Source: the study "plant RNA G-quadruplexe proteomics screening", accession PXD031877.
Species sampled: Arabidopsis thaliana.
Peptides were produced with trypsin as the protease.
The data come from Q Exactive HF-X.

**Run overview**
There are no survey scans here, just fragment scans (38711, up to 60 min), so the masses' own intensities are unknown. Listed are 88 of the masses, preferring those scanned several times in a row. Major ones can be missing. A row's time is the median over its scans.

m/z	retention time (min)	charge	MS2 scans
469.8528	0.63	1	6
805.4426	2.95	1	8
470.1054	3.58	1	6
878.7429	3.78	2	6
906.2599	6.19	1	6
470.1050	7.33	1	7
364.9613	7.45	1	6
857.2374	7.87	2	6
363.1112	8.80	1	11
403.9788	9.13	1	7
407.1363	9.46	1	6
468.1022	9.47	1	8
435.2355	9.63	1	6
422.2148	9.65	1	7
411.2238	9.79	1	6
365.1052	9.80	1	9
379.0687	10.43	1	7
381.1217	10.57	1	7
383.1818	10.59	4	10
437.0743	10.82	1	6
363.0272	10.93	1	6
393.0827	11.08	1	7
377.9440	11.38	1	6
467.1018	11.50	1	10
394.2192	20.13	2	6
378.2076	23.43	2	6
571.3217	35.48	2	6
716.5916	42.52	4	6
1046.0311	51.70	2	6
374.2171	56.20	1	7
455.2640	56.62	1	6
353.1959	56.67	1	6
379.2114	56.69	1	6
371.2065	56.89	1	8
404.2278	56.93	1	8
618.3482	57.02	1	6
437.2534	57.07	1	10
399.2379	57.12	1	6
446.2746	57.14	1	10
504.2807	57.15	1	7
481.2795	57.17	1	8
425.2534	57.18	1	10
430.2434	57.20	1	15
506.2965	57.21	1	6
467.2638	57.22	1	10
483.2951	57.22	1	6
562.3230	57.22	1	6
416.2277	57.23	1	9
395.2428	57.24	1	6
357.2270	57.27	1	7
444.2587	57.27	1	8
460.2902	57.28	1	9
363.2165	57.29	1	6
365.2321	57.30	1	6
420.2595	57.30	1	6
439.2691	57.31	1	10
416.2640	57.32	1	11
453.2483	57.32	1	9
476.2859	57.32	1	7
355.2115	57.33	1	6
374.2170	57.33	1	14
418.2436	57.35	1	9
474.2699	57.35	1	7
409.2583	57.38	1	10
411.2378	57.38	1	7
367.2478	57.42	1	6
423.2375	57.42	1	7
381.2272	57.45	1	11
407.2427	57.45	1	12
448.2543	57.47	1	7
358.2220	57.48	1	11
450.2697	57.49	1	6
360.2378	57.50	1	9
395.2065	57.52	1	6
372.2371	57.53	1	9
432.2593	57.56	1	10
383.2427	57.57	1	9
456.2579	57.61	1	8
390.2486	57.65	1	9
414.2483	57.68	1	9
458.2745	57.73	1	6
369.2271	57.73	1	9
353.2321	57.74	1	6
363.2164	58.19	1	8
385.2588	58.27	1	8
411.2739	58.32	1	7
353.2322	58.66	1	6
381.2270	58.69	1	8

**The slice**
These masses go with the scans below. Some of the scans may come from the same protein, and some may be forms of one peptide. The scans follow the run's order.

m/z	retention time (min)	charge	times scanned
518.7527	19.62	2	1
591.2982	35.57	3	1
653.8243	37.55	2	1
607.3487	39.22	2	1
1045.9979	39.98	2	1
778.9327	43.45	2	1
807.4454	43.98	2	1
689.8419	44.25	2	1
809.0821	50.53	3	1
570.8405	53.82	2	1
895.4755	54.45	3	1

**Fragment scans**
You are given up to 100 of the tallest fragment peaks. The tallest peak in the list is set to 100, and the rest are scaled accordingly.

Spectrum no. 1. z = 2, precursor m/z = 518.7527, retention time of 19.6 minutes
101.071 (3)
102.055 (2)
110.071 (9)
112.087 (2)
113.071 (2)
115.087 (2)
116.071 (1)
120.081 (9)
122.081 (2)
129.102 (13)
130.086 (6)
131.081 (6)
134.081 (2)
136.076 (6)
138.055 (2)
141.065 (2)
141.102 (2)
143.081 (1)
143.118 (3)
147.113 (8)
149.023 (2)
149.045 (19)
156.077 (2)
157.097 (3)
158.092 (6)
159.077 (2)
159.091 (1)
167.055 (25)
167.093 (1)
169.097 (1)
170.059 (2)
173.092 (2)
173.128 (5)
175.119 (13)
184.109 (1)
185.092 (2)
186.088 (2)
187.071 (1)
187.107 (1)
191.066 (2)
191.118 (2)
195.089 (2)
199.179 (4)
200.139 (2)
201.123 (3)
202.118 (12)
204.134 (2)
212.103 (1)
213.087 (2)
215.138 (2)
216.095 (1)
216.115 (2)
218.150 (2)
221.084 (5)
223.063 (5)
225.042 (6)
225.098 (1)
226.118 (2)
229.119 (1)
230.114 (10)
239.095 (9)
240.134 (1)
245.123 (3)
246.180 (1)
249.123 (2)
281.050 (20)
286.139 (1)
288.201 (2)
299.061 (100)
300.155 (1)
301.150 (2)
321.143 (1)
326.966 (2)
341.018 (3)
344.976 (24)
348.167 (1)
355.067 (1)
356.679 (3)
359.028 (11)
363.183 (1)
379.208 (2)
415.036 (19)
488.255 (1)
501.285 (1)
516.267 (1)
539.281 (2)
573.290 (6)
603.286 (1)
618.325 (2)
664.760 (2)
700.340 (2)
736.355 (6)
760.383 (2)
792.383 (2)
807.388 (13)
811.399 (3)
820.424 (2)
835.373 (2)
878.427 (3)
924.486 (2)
Match: (+57.02)-TAAYGHFGR
Chance of being right: 0.85
Not ruled out: anything else, probability 0.15
Fragment matches: 110.071 imm H, 112.087 imm R-NH3, 120.081 imm F, 131.081 a_1, 136.076 imm Y, 158.092 y_1-NH3, 159.077 b_1, 175.119 y_1, 202.118 a_2, 212.103 b_2-H2O, 230.114 b_2, 301.150 b_3, 379.208 y_3, 516.267 y_4, 573.290 y_5, 736.355 y_6, 807.388 y_7, 878.427 y_8

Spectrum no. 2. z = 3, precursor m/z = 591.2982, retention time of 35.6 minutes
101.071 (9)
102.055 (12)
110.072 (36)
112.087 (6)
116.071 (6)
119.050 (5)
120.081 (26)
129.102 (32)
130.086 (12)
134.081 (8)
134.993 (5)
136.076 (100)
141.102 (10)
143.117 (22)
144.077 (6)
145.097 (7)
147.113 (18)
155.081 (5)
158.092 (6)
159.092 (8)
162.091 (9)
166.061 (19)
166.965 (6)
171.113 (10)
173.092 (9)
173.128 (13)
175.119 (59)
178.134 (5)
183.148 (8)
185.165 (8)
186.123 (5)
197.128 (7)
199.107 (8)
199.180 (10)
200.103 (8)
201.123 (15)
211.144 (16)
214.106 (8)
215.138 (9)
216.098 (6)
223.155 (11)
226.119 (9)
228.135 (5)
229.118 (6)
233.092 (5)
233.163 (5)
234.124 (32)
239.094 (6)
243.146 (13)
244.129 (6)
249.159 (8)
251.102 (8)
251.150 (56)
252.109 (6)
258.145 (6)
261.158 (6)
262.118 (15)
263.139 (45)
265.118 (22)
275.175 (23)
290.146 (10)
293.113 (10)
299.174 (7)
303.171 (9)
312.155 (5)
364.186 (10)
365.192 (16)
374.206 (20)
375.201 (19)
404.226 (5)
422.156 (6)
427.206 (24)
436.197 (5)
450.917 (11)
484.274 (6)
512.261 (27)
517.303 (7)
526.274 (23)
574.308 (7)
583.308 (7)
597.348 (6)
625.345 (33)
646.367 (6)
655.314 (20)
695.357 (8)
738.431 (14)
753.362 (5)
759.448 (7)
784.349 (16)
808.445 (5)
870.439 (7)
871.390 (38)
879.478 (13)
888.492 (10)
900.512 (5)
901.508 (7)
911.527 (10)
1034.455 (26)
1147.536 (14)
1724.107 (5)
Match: LHNFIIYSEEVHDR
Chance of being right: 0.99
Fragment matches: 102.055 imm E, 110.072 imm H, 112.087 imm R-NH3, 120.081 imm F, 136.076 imm Y, 158.092 y_1-NH3, 175.119 y_1, 201.123 internal EV-CO, 214.106 y_3²⁺, 223.155 a_2, 229.118 internal EV, 233.092 internal YS-H2O, 233.163 internal FI-CO, 234.124 internal NF-CO, 251.102 internal YS, 251.150 b_2, 252.109 internal HN, 261.158 internal FI, 262.118 internal NF, 290.146 y_2, 364.186 internal IYS, 365.192 b_3, 375.201 internal NFI, 427.206 y_3, 436.197 y_7²⁺, 512.261 b_4, 526.274 y_4, 597.348 a_5, 625.345 b_5, 655.314 y_5, 738.431 b_6, 871.390 y_7, 1034.455 y_8, 1147.536 y_9

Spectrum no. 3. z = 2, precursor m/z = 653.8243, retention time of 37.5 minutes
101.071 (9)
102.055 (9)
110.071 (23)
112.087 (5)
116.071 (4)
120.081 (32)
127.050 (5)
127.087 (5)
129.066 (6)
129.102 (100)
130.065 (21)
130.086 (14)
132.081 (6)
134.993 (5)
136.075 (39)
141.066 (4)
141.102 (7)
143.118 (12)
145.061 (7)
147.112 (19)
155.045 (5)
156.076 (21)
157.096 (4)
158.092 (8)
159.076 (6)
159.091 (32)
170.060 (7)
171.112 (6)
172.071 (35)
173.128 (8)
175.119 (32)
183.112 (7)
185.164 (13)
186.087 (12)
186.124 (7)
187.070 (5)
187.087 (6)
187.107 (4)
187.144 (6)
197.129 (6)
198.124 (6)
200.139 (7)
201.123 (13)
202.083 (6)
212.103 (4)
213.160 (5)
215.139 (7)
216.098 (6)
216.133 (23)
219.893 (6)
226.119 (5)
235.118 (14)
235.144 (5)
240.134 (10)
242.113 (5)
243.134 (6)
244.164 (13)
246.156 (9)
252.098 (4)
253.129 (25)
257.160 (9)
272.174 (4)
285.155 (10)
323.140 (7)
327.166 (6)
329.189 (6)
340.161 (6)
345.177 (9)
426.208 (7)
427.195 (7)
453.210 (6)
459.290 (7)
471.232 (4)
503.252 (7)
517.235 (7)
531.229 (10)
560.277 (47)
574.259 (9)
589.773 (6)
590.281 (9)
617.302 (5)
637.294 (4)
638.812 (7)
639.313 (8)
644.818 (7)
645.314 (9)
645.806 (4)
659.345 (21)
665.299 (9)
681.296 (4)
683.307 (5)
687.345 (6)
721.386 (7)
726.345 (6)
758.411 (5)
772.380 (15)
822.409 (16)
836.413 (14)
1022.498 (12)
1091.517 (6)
Match: GNIWDFDSKPK
Chance of being right: 0.99
Fragment matches: 120.081 imm F, 129.102 y_1-H2O, 130.086 y_1-NH3, 147.112 y_1, 155.045 b_2-NH3, 159.091 imm W, 172.071 b_2, 244.164 y_2, 257.160 a_3, 285.155 b_3, 459.290 y_4, 471.232 b_4, 644.818 prec-H2O²⁺, 645.314 prec-NH3²⁺, 721.386 y_6, 836.413 y_7, 1022.498 y_8

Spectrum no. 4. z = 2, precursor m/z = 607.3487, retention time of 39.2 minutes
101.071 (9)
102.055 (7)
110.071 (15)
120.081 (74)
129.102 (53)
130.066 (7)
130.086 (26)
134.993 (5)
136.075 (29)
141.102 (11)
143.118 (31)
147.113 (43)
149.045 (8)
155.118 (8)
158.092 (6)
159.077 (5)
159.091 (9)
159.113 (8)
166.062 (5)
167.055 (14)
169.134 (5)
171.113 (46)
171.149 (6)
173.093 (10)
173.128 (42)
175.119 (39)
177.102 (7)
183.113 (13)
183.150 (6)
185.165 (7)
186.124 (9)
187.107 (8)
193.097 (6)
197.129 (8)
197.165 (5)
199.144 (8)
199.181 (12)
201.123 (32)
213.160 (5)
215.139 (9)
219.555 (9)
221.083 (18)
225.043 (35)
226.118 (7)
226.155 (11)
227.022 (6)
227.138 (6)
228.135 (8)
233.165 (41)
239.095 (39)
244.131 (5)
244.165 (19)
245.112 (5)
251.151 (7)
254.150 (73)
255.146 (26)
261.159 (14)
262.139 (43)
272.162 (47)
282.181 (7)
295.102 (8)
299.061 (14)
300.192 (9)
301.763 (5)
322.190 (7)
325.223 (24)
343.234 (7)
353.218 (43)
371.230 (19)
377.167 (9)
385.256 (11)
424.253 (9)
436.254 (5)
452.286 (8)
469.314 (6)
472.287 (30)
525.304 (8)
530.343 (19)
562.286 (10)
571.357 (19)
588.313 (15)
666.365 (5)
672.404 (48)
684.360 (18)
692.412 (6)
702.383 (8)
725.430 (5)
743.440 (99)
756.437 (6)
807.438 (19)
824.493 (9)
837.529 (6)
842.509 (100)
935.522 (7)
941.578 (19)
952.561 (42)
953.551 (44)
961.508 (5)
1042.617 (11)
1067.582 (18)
Match: FILRPPLDDK
Chance of being right: 0.95
Fragment matches: 120.081 imm F, 129.102 y_1-H2O, 130.086 y_1-NH3, 147.113 y_1, 233.165 a_2, 244.131 y_2-H2O, 245.112 y_2-NH3, 261.159 b_2, 262.139 y_2, 377.167 y_3, 525.304 y_9-NH3²⁺, 530.343 b_4, 684.360 y_6, 837.529 b_7, 935.522 b_8-NH3, 952.561 b_8, 953.551 y_8, 1067.582 b_9

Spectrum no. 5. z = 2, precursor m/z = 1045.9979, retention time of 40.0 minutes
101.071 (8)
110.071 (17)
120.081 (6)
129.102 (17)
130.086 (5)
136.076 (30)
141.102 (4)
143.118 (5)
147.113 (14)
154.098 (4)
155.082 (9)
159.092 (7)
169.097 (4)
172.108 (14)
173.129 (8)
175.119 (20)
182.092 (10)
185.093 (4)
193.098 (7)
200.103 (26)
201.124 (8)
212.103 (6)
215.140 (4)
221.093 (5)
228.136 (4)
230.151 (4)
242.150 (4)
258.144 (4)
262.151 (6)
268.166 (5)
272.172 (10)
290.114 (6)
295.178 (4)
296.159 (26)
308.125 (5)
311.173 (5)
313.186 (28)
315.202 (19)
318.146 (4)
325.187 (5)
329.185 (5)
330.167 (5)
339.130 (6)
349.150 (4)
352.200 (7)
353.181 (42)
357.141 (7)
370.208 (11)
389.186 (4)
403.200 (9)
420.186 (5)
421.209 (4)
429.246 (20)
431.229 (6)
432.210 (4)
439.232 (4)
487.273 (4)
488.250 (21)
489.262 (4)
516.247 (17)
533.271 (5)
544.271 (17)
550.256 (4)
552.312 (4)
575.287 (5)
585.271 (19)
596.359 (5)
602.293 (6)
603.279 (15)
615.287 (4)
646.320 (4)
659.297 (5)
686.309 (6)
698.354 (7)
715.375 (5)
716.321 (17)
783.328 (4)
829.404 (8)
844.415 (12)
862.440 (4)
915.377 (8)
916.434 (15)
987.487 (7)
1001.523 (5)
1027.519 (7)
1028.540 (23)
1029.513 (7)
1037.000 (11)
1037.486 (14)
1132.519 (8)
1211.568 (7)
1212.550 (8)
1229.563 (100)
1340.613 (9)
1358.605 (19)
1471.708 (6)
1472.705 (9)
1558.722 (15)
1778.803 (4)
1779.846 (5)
Match: QALGYSLEPSESLGDDNPAK
Chance of being right: 0.99
Fragment matches: 101.071 a_1, 129.102 y_1-H2O, 130.086 y_1-NH3, 136.076 imm Y, 141.102 internal PA-CO, 147.113 y_1, 169.097 internal PA, 172.108 a_2, 182.092 b_2-H2O, 185.093 internal PS, 193.098 internal GY-CO, 200.103 b_2, 201.124 y_2-NH3, 212.103 internal NP, 221.093 internal GY, 242.150 internal ALG, 258.144 internal SLG, 290.114 internal GYS-H2O, 295.178 b_3-H2O, 296.159 b_3-NH3, 308.125 internal GYS, 313.186 b_3, 315.202 y_3, 330.167 internal SLE, 352.200 b_4-H2O, 353.181 b_4-NH3, 370.208 b_4, 421.209 internal LGYS, 429.246 y_4, 516.247 b_5-NH3, 533.271 b_5, 544.271 y_5, 602.293 b_6-H2O, 603.279 b_6-NH3, 615.287 y_12²⁺, 659.297 y_6, 715.375 b_7-H2O, 716.321 y_7, 829.404 y_8, 844.415 b_8-H2O, 916.434 y_9, 1037.000 prec-H2O²⁺, 1037.486 prec-NH3²⁺, 1132.519 y_11, 1229.563 y_12, 1358.605 y_13, 1558.722 y_15, 1778.803 y_17

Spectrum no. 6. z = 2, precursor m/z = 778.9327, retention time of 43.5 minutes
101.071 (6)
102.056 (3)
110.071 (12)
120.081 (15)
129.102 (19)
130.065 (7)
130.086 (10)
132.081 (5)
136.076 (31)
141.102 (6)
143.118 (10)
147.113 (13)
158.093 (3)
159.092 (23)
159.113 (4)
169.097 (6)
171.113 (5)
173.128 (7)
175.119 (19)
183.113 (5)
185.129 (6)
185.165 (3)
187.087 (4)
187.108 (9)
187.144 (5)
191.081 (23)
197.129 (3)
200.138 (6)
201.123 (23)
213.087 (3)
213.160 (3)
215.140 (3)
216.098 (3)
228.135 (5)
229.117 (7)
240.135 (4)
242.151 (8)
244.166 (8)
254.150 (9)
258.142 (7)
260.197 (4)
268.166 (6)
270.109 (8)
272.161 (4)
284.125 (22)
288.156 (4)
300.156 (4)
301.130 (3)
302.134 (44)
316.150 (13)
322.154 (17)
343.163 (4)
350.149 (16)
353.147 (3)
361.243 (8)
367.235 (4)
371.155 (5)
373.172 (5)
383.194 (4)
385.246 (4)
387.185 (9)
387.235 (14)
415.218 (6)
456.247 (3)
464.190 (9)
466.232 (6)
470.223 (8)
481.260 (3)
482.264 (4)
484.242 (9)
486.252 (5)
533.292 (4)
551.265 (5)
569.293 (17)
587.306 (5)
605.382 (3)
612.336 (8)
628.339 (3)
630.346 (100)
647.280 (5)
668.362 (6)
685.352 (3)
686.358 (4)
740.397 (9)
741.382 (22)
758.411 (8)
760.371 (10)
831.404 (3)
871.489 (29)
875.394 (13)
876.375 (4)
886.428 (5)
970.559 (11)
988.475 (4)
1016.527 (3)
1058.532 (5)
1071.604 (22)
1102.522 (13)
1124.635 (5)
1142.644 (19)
Match: VSDIATVLQPGDTLK
Chance of being right: 0.99
Fragment matches: 101.071 imm Q, 129.102 y_1-H2O, 130.086 y_1-NH3, 147.113 y_1, 159.113 a_2, 169.097 b_2-H2O, 173.128 internal TV-CO, 183.113 internal TV-H2O, 185.129 internal IA, 185.165 internal VL-CO, 187.108 b_2, 187.144 internal TL-CO, 197.129 internal TL-H2O, 201.123 internal TV, 213.160 internal VL, 215.140 internal TL, 229.117 internal DI, 242.151 internal LQ, 254.150 internal ATV-H2O, 260.197 y_2, 270.109 internal PGD, 272.161 internal ATV, 284.125 b_3-H2O, 300.156 internal DIA, 302.134 b_3, 316.150 internal SDI, 361.243 y_3, 371.155 internal PGDT, 385.246 internal IATV, 387.185 internal SDIA, 415.218 b_4, 484.242 internal PGDTL, 486.252 b_5, 533.292 y_5, 569.293 b_6-H2O, 587.306 b_6, 612.336 y_6-H2O, 630.346 y_6, 668.362 b_7-H2O, 740.397 y_7-H2O, 741.382 y_7-NH3, 758.411 y_7, 871.489 y_8, 970.559 y_9, 1071.604 y_10, 1124.635 y_11-H2O, 1142.644 y_11

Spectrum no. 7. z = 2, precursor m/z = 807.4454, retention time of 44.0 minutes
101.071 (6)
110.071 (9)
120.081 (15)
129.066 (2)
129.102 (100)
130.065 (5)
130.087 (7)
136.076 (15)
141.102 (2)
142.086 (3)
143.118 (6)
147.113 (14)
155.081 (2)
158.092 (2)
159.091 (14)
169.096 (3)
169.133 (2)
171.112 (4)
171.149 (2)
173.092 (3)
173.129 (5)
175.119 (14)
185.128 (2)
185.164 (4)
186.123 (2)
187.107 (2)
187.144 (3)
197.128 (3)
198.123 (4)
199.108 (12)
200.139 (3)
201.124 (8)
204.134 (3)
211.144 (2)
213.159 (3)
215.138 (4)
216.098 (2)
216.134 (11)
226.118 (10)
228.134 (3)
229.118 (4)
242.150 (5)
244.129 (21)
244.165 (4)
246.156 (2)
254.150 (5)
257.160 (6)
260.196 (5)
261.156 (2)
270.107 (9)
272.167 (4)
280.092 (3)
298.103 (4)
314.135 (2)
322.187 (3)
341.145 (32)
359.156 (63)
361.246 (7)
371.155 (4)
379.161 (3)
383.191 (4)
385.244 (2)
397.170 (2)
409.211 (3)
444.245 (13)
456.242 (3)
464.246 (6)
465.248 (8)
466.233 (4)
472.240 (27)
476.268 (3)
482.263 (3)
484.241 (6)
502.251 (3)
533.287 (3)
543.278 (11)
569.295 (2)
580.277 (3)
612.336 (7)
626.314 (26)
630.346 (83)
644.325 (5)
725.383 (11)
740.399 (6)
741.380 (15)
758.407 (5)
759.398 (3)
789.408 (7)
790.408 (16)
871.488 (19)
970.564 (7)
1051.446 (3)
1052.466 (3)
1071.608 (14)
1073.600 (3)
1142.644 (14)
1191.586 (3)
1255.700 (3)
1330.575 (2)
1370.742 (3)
Against scan 6, the neutral mass is about 57.03 Da heavier. The peaks in common include that scan's y_3, y_5, y_6, y_7, y_8, y_9, y_10 and y_11. Shifted by that mass: scan 6's b_2 to 244.129, b_3 to 359.156, b_4 to 472.240, b_5 to 543.278, b_6 to 644.325.
Match: (+57.02)-VSDIATVLQPGDTLK
Chance of being right: 0.75
Not ruled out: anything else, probability 0.25
Fragment matches: 101.071 imm Q, 129.102 a_1, 130.087 y_1-NH3, 147.113 y_1, 155.081 internal PG, 173.092 internal AT, 173.129 internal TV-CO, 185.128 internal IA, 185.164 internal VL-CO, 187.144 internal TL-CO, 197.128 internal TL-H2O, 201.124 internal TV, 213.159 internal VL, 215.138 internal TL, 216.134 a_2, 226.118 b_2-H2O, 229.118 internal DI, 242.150 internal LQ, 244.129 b_2, 260.196 y_2, 270.107 internal PGD, 341.145 b_3-H2O, 359.156 b_3, 361.246 y_3, 371.155 internal PGDT, 385.244 internal IATV, 444.245 a_4, 472.240 b_4, 476.268 y_4, 484.241 internal PGDTL, 533.287 y_5, 543.278 b_5, 612.336 y_6-H2O, 626.314 b_6-H2O, 630.346 y_6, 644.325 b_6, 725.383 b_7-H2O, 740.399 y_7-H2O, 741.380 y_7-NH3, 758.407 y_7, 871.488 y_8, 970.564 y_9, 1071.608 y_10, 1142.644 y_11, 1370.742 y_13

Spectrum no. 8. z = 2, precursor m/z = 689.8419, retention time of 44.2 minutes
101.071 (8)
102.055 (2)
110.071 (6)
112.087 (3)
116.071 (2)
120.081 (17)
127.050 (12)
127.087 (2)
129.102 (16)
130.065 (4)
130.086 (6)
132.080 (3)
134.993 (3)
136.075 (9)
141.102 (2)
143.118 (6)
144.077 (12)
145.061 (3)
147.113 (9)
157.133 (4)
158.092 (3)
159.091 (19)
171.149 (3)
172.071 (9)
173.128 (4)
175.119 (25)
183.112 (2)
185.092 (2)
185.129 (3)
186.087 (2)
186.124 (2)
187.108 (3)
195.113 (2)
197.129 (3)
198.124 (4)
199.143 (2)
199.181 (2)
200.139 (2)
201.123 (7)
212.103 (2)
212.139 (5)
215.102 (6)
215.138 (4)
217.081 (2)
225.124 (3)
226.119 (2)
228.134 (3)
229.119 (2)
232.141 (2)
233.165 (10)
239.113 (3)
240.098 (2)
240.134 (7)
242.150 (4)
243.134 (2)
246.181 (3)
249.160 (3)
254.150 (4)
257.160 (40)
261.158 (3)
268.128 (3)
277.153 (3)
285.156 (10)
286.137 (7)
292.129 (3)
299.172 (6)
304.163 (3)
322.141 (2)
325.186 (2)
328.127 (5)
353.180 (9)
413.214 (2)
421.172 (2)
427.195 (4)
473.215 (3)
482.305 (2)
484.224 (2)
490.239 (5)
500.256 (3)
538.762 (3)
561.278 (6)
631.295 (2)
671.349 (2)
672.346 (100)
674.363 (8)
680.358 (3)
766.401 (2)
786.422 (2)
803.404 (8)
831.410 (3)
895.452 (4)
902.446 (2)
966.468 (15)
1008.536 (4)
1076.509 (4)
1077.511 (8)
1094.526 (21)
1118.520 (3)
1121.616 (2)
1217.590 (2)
Match: (+57.02)-NIQYELAWER
Chance of being right: 0.90
Fragment matches: 101.071 imm Q, 102.055 imm E, 112.087 imm R-NH3, 136.075 imm Y, 144.077 a_1, 158.092 y_1-NH3, 159.091 imm W, 172.071 b_1, 175.119 y_1, 257.160 a_2, 268.128 b_2-NH3, 285.156 b_2, 304.163 y_2, 413.214 b_3, 421.172 internal QYE, 473.215 y_3-NH3, 490.239 y_3, 538.762 y_8-H2O²⁺, 561.278 y_4, 674.363 y_5, 803.404 y_6, 966.468 y_7, 1076.509 y_8-H2O, 1094.526 y_8

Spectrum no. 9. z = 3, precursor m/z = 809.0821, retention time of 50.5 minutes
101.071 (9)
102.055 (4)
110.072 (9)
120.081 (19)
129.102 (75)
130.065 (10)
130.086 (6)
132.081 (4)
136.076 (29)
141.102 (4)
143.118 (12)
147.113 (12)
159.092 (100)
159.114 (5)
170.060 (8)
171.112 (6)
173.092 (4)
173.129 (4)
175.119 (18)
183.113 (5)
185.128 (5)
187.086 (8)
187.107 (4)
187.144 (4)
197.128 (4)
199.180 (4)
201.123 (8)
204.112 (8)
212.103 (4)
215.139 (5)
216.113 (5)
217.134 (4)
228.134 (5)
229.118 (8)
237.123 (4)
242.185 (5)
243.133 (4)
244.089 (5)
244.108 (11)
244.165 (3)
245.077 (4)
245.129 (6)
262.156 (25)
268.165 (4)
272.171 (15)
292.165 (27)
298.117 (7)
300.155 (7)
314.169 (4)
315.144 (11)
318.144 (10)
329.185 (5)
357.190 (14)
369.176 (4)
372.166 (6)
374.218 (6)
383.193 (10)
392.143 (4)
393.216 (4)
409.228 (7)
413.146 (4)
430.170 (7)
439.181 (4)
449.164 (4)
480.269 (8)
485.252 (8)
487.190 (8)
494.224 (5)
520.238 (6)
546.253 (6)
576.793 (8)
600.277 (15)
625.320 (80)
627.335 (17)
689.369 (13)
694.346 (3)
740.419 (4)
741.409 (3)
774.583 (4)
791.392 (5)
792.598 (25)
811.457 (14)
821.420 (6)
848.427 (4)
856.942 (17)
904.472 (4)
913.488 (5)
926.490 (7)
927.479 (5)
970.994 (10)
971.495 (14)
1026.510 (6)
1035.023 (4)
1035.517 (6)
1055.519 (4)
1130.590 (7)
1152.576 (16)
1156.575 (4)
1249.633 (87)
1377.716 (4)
Match: LGWQDIATYKPPEDALFAHPR
Chance of being right: 0.99
Fragment matches: 101.071 imm Q, 102.055 imm E, 110.072 imm H, 120.081 imm F, 136.076 imm Y, 143.118 a_2, 159.092 imm W, 171.112 b_2, 173.092 internal AT, 175.119 y_1, 185.128 internal IA, 201.123 internal DI-CO, 216.113 internal GW-CO, 229.118 internal DI, 244.108 internal GW, 245.077 internal ED, 272.171 y_2, 292.165 internal YK, 300.155 internal DIA, 314.169 y_5²⁺, 315.144 internal WQ, 357.190 b_3, 372.166 internal GWQ, 409.228 y_3, 430.170 internal WQD, 439.181 internal PPED, 480.269 y_4, 485.252 b_4, 487.190 internal GWQD, 576.793 y_10²⁺, 600.277 b_5, 625.320 y_11²⁺, 627.335 y_5, 689.369 y_12²⁺, 740.419 y_6, 811.457 y_7, 821.420 y_14²⁺, 848.427 y_15-NH3²⁺, 856.942 y_15²⁺, 904.472 y_16-H2O²⁺, 913.488 y_16²⁺, 926.490 y_8, 970.994 y_17²⁺, 971.495 y_17²⁺+i, 1026.510 y_18-NH3²⁺, 1035.023 y_18²⁺, 1035.517 y_18²⁺+i, 1055.519 y_9, 1152.576 y_10, 1156.575 y_20²⁺, 1249.633 y_11, 1377.716 y_12

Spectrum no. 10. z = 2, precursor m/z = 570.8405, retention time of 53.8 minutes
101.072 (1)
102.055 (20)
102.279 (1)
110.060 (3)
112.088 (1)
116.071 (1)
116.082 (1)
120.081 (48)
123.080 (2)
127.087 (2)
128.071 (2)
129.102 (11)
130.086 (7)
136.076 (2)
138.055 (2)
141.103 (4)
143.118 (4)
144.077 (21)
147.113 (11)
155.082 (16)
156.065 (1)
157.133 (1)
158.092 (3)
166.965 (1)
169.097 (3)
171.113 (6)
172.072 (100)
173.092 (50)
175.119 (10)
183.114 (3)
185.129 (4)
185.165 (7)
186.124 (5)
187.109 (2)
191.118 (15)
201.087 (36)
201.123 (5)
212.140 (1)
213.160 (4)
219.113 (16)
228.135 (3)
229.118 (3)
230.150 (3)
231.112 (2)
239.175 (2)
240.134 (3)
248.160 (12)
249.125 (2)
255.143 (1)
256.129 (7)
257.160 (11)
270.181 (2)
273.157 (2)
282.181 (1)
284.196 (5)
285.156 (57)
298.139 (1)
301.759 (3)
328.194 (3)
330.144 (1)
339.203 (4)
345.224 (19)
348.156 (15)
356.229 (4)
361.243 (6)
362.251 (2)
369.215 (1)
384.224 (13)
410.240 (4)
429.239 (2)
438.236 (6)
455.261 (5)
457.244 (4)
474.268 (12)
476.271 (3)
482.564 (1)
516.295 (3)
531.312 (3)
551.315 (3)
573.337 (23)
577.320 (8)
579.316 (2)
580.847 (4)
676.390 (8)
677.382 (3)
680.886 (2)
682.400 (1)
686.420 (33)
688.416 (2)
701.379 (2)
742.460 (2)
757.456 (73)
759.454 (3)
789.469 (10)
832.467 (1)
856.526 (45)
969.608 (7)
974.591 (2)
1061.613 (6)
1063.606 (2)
Match: (+57.02)-GGLVALVEGLR
Chance of being right: 0.65
Not ruled out: anything else, probability 0.35
Fragment matches: 102.055 imm E, 112.088 imm R-NH3, 143.118 internal GL-CO, 144.077 a_2, 157.133 internal AL-CO, 158.092 y_1-NH3, 171.113 internal GL, 172.072 b_2, 175.119 y_1, 185.129 internal AL, 185.165 internal LV-CO, 201.123 internal VE-CO, 213.160 internal LV, 229.118 internal VE, 257.160 a_3, 270.181 internal GLV, 284.196 internal LVA, 285.156 b_3, 328.194 y_3-NH3, 345.224 y_3, 356.229 a_4, 384.224 b_4, 455.261 b_5, 457.244 y_4-NH3, 474.268 y_4, 573.337 y_5, 686.420 y_6, 757.456 y_7, 856.526 y_8, 969.608 y_9

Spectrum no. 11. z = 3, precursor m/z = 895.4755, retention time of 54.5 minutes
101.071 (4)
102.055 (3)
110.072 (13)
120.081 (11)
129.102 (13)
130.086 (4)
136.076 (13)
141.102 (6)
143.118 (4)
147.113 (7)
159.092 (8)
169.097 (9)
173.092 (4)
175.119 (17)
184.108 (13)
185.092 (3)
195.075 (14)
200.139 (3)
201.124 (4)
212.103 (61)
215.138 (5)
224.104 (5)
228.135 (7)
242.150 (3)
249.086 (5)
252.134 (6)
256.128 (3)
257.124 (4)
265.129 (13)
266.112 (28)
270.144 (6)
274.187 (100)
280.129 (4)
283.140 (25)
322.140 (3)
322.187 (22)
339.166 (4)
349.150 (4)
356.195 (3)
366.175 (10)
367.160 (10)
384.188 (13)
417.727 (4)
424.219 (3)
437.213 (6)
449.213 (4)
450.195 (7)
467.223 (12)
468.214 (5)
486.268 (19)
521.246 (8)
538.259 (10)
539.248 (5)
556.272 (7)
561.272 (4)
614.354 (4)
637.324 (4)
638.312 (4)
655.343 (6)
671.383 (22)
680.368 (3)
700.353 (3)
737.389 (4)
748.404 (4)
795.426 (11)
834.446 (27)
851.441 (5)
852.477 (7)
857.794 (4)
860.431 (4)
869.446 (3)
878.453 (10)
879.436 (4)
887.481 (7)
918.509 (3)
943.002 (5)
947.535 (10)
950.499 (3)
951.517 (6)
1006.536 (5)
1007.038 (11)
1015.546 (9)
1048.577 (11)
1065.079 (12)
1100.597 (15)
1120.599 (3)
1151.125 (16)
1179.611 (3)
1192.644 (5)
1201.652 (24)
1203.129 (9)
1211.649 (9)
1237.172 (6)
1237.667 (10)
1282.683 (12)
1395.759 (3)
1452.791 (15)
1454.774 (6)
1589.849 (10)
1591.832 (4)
Match: NPATTAVQQAIHGLAYTIYGKPDVR
Chance of being right: 0.99
Fragment matches: 101.071 imm Q, 110.072 imm H, 136.076 imm Y, 141.102 internal PA-CO, 169.097 internal PA, 173.092 internal AT, 175.119 y_1, 184.108 a_2, 195.075 b_2-NH3, 200.139 internal VQ-CO, 212.103 b_2, 215.138 internal TI, 228.135 internal VQ, 242.150 internal GLA, 252.134 internal PAT-H2O, 257.124 internal QQ, 265.129 b_3-H2O, 266.112 b_3-NH3, 270.144 internal PAT, 274.187 y_2, 283.140 b_3, 322.187 internal AIH, 356.195 a_4, 366.175 b_4-H2O, 367.160 b_4-NH3, 384.188 b_4, 417.727 y_7²⁺, 467.223 b_5-H2O, 468.214 b_5-NH3, 486.268 y_4, 538.259 b_6-H2O, 539.248 b_6-NH3, 556.272 b_6, 614.354 y_5, 637.324 b_7-H2O, 638.312 b_7-NH3, 655.343 b_7, 671.383 y_6, 737.389 b_15²⁺, 795.426 y_14²⁺, 834.446 y_7, 869.446 b_17²⁺, 887.481 y_16²⁺, 943.002 y_17-NH3²⁺, 947.535 y_8, 951.517 y_17²⁺, 1006.536 y_18-H2O²⁺, 1007.038 y_18-NH3²⁺, 1015.546 y_18²⁺, 1048.577 y_9, 1065.079 y_19²⁺, 1100.597 y_20²⁺, 1151.125 y_21²⁺, 1192.644 y_22-H2O²⁺, 1201.652 y_22²⁺, 1211.649 y_10, 1237.172 y_23²⁺, 1237.667 y_23²⁺+i, 1282.683 y_11, 1395.759 y_12, 1452.791 y_13, 1589.849 y_14

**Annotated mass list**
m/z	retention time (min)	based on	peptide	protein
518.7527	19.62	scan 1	(+57.02)-TAAYGHFGR	METK3 (or a close relative)
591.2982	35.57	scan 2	LHNFIIYSEEVHDR	RNC1
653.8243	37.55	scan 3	GNIWDFDSKPK	RNC1
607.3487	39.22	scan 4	FILRPPLDDK	RNC1
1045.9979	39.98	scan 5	QALGYSLEPSESLGDDNPAK	RNC1
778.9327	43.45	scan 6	VSDIATVLQPGDTLK	RPS1
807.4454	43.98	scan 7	(+57.02)-VSDIATVLQPGDTLK (uncertain)	RPS1, if the peptide is right
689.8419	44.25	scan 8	(+57.02)-NIQYELAWER	RPS1
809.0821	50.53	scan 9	LGWQDIATYKPPEDALFAHPR	RNC1
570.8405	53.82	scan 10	(+57.02)-GGLVALVEGLR (uncertain)	RPS1, if the peptide is right
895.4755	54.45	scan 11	NPATTAVQQAIHGLAYTIYGKPDVR	RNC1

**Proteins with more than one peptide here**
- Scans 2, 3, 4, 5, 9 and 11: 6 peptides of Ribonuclease III domain-containing protein RNC1, chloroplastic (RNC1, Q9SZV0). These scans cover residues 91-100, 146-165, 327-347, 362-372, 474-487 and 496-520 of its 537 residues.
- Scans 6 and 8: 2 peptides of Small ribosomal subunit protein bS1c (RPS1, Q93VC7). These scans cover residues 170-179 and 300-314 of its 416 residues. Scans 7 and 10 may belong here too.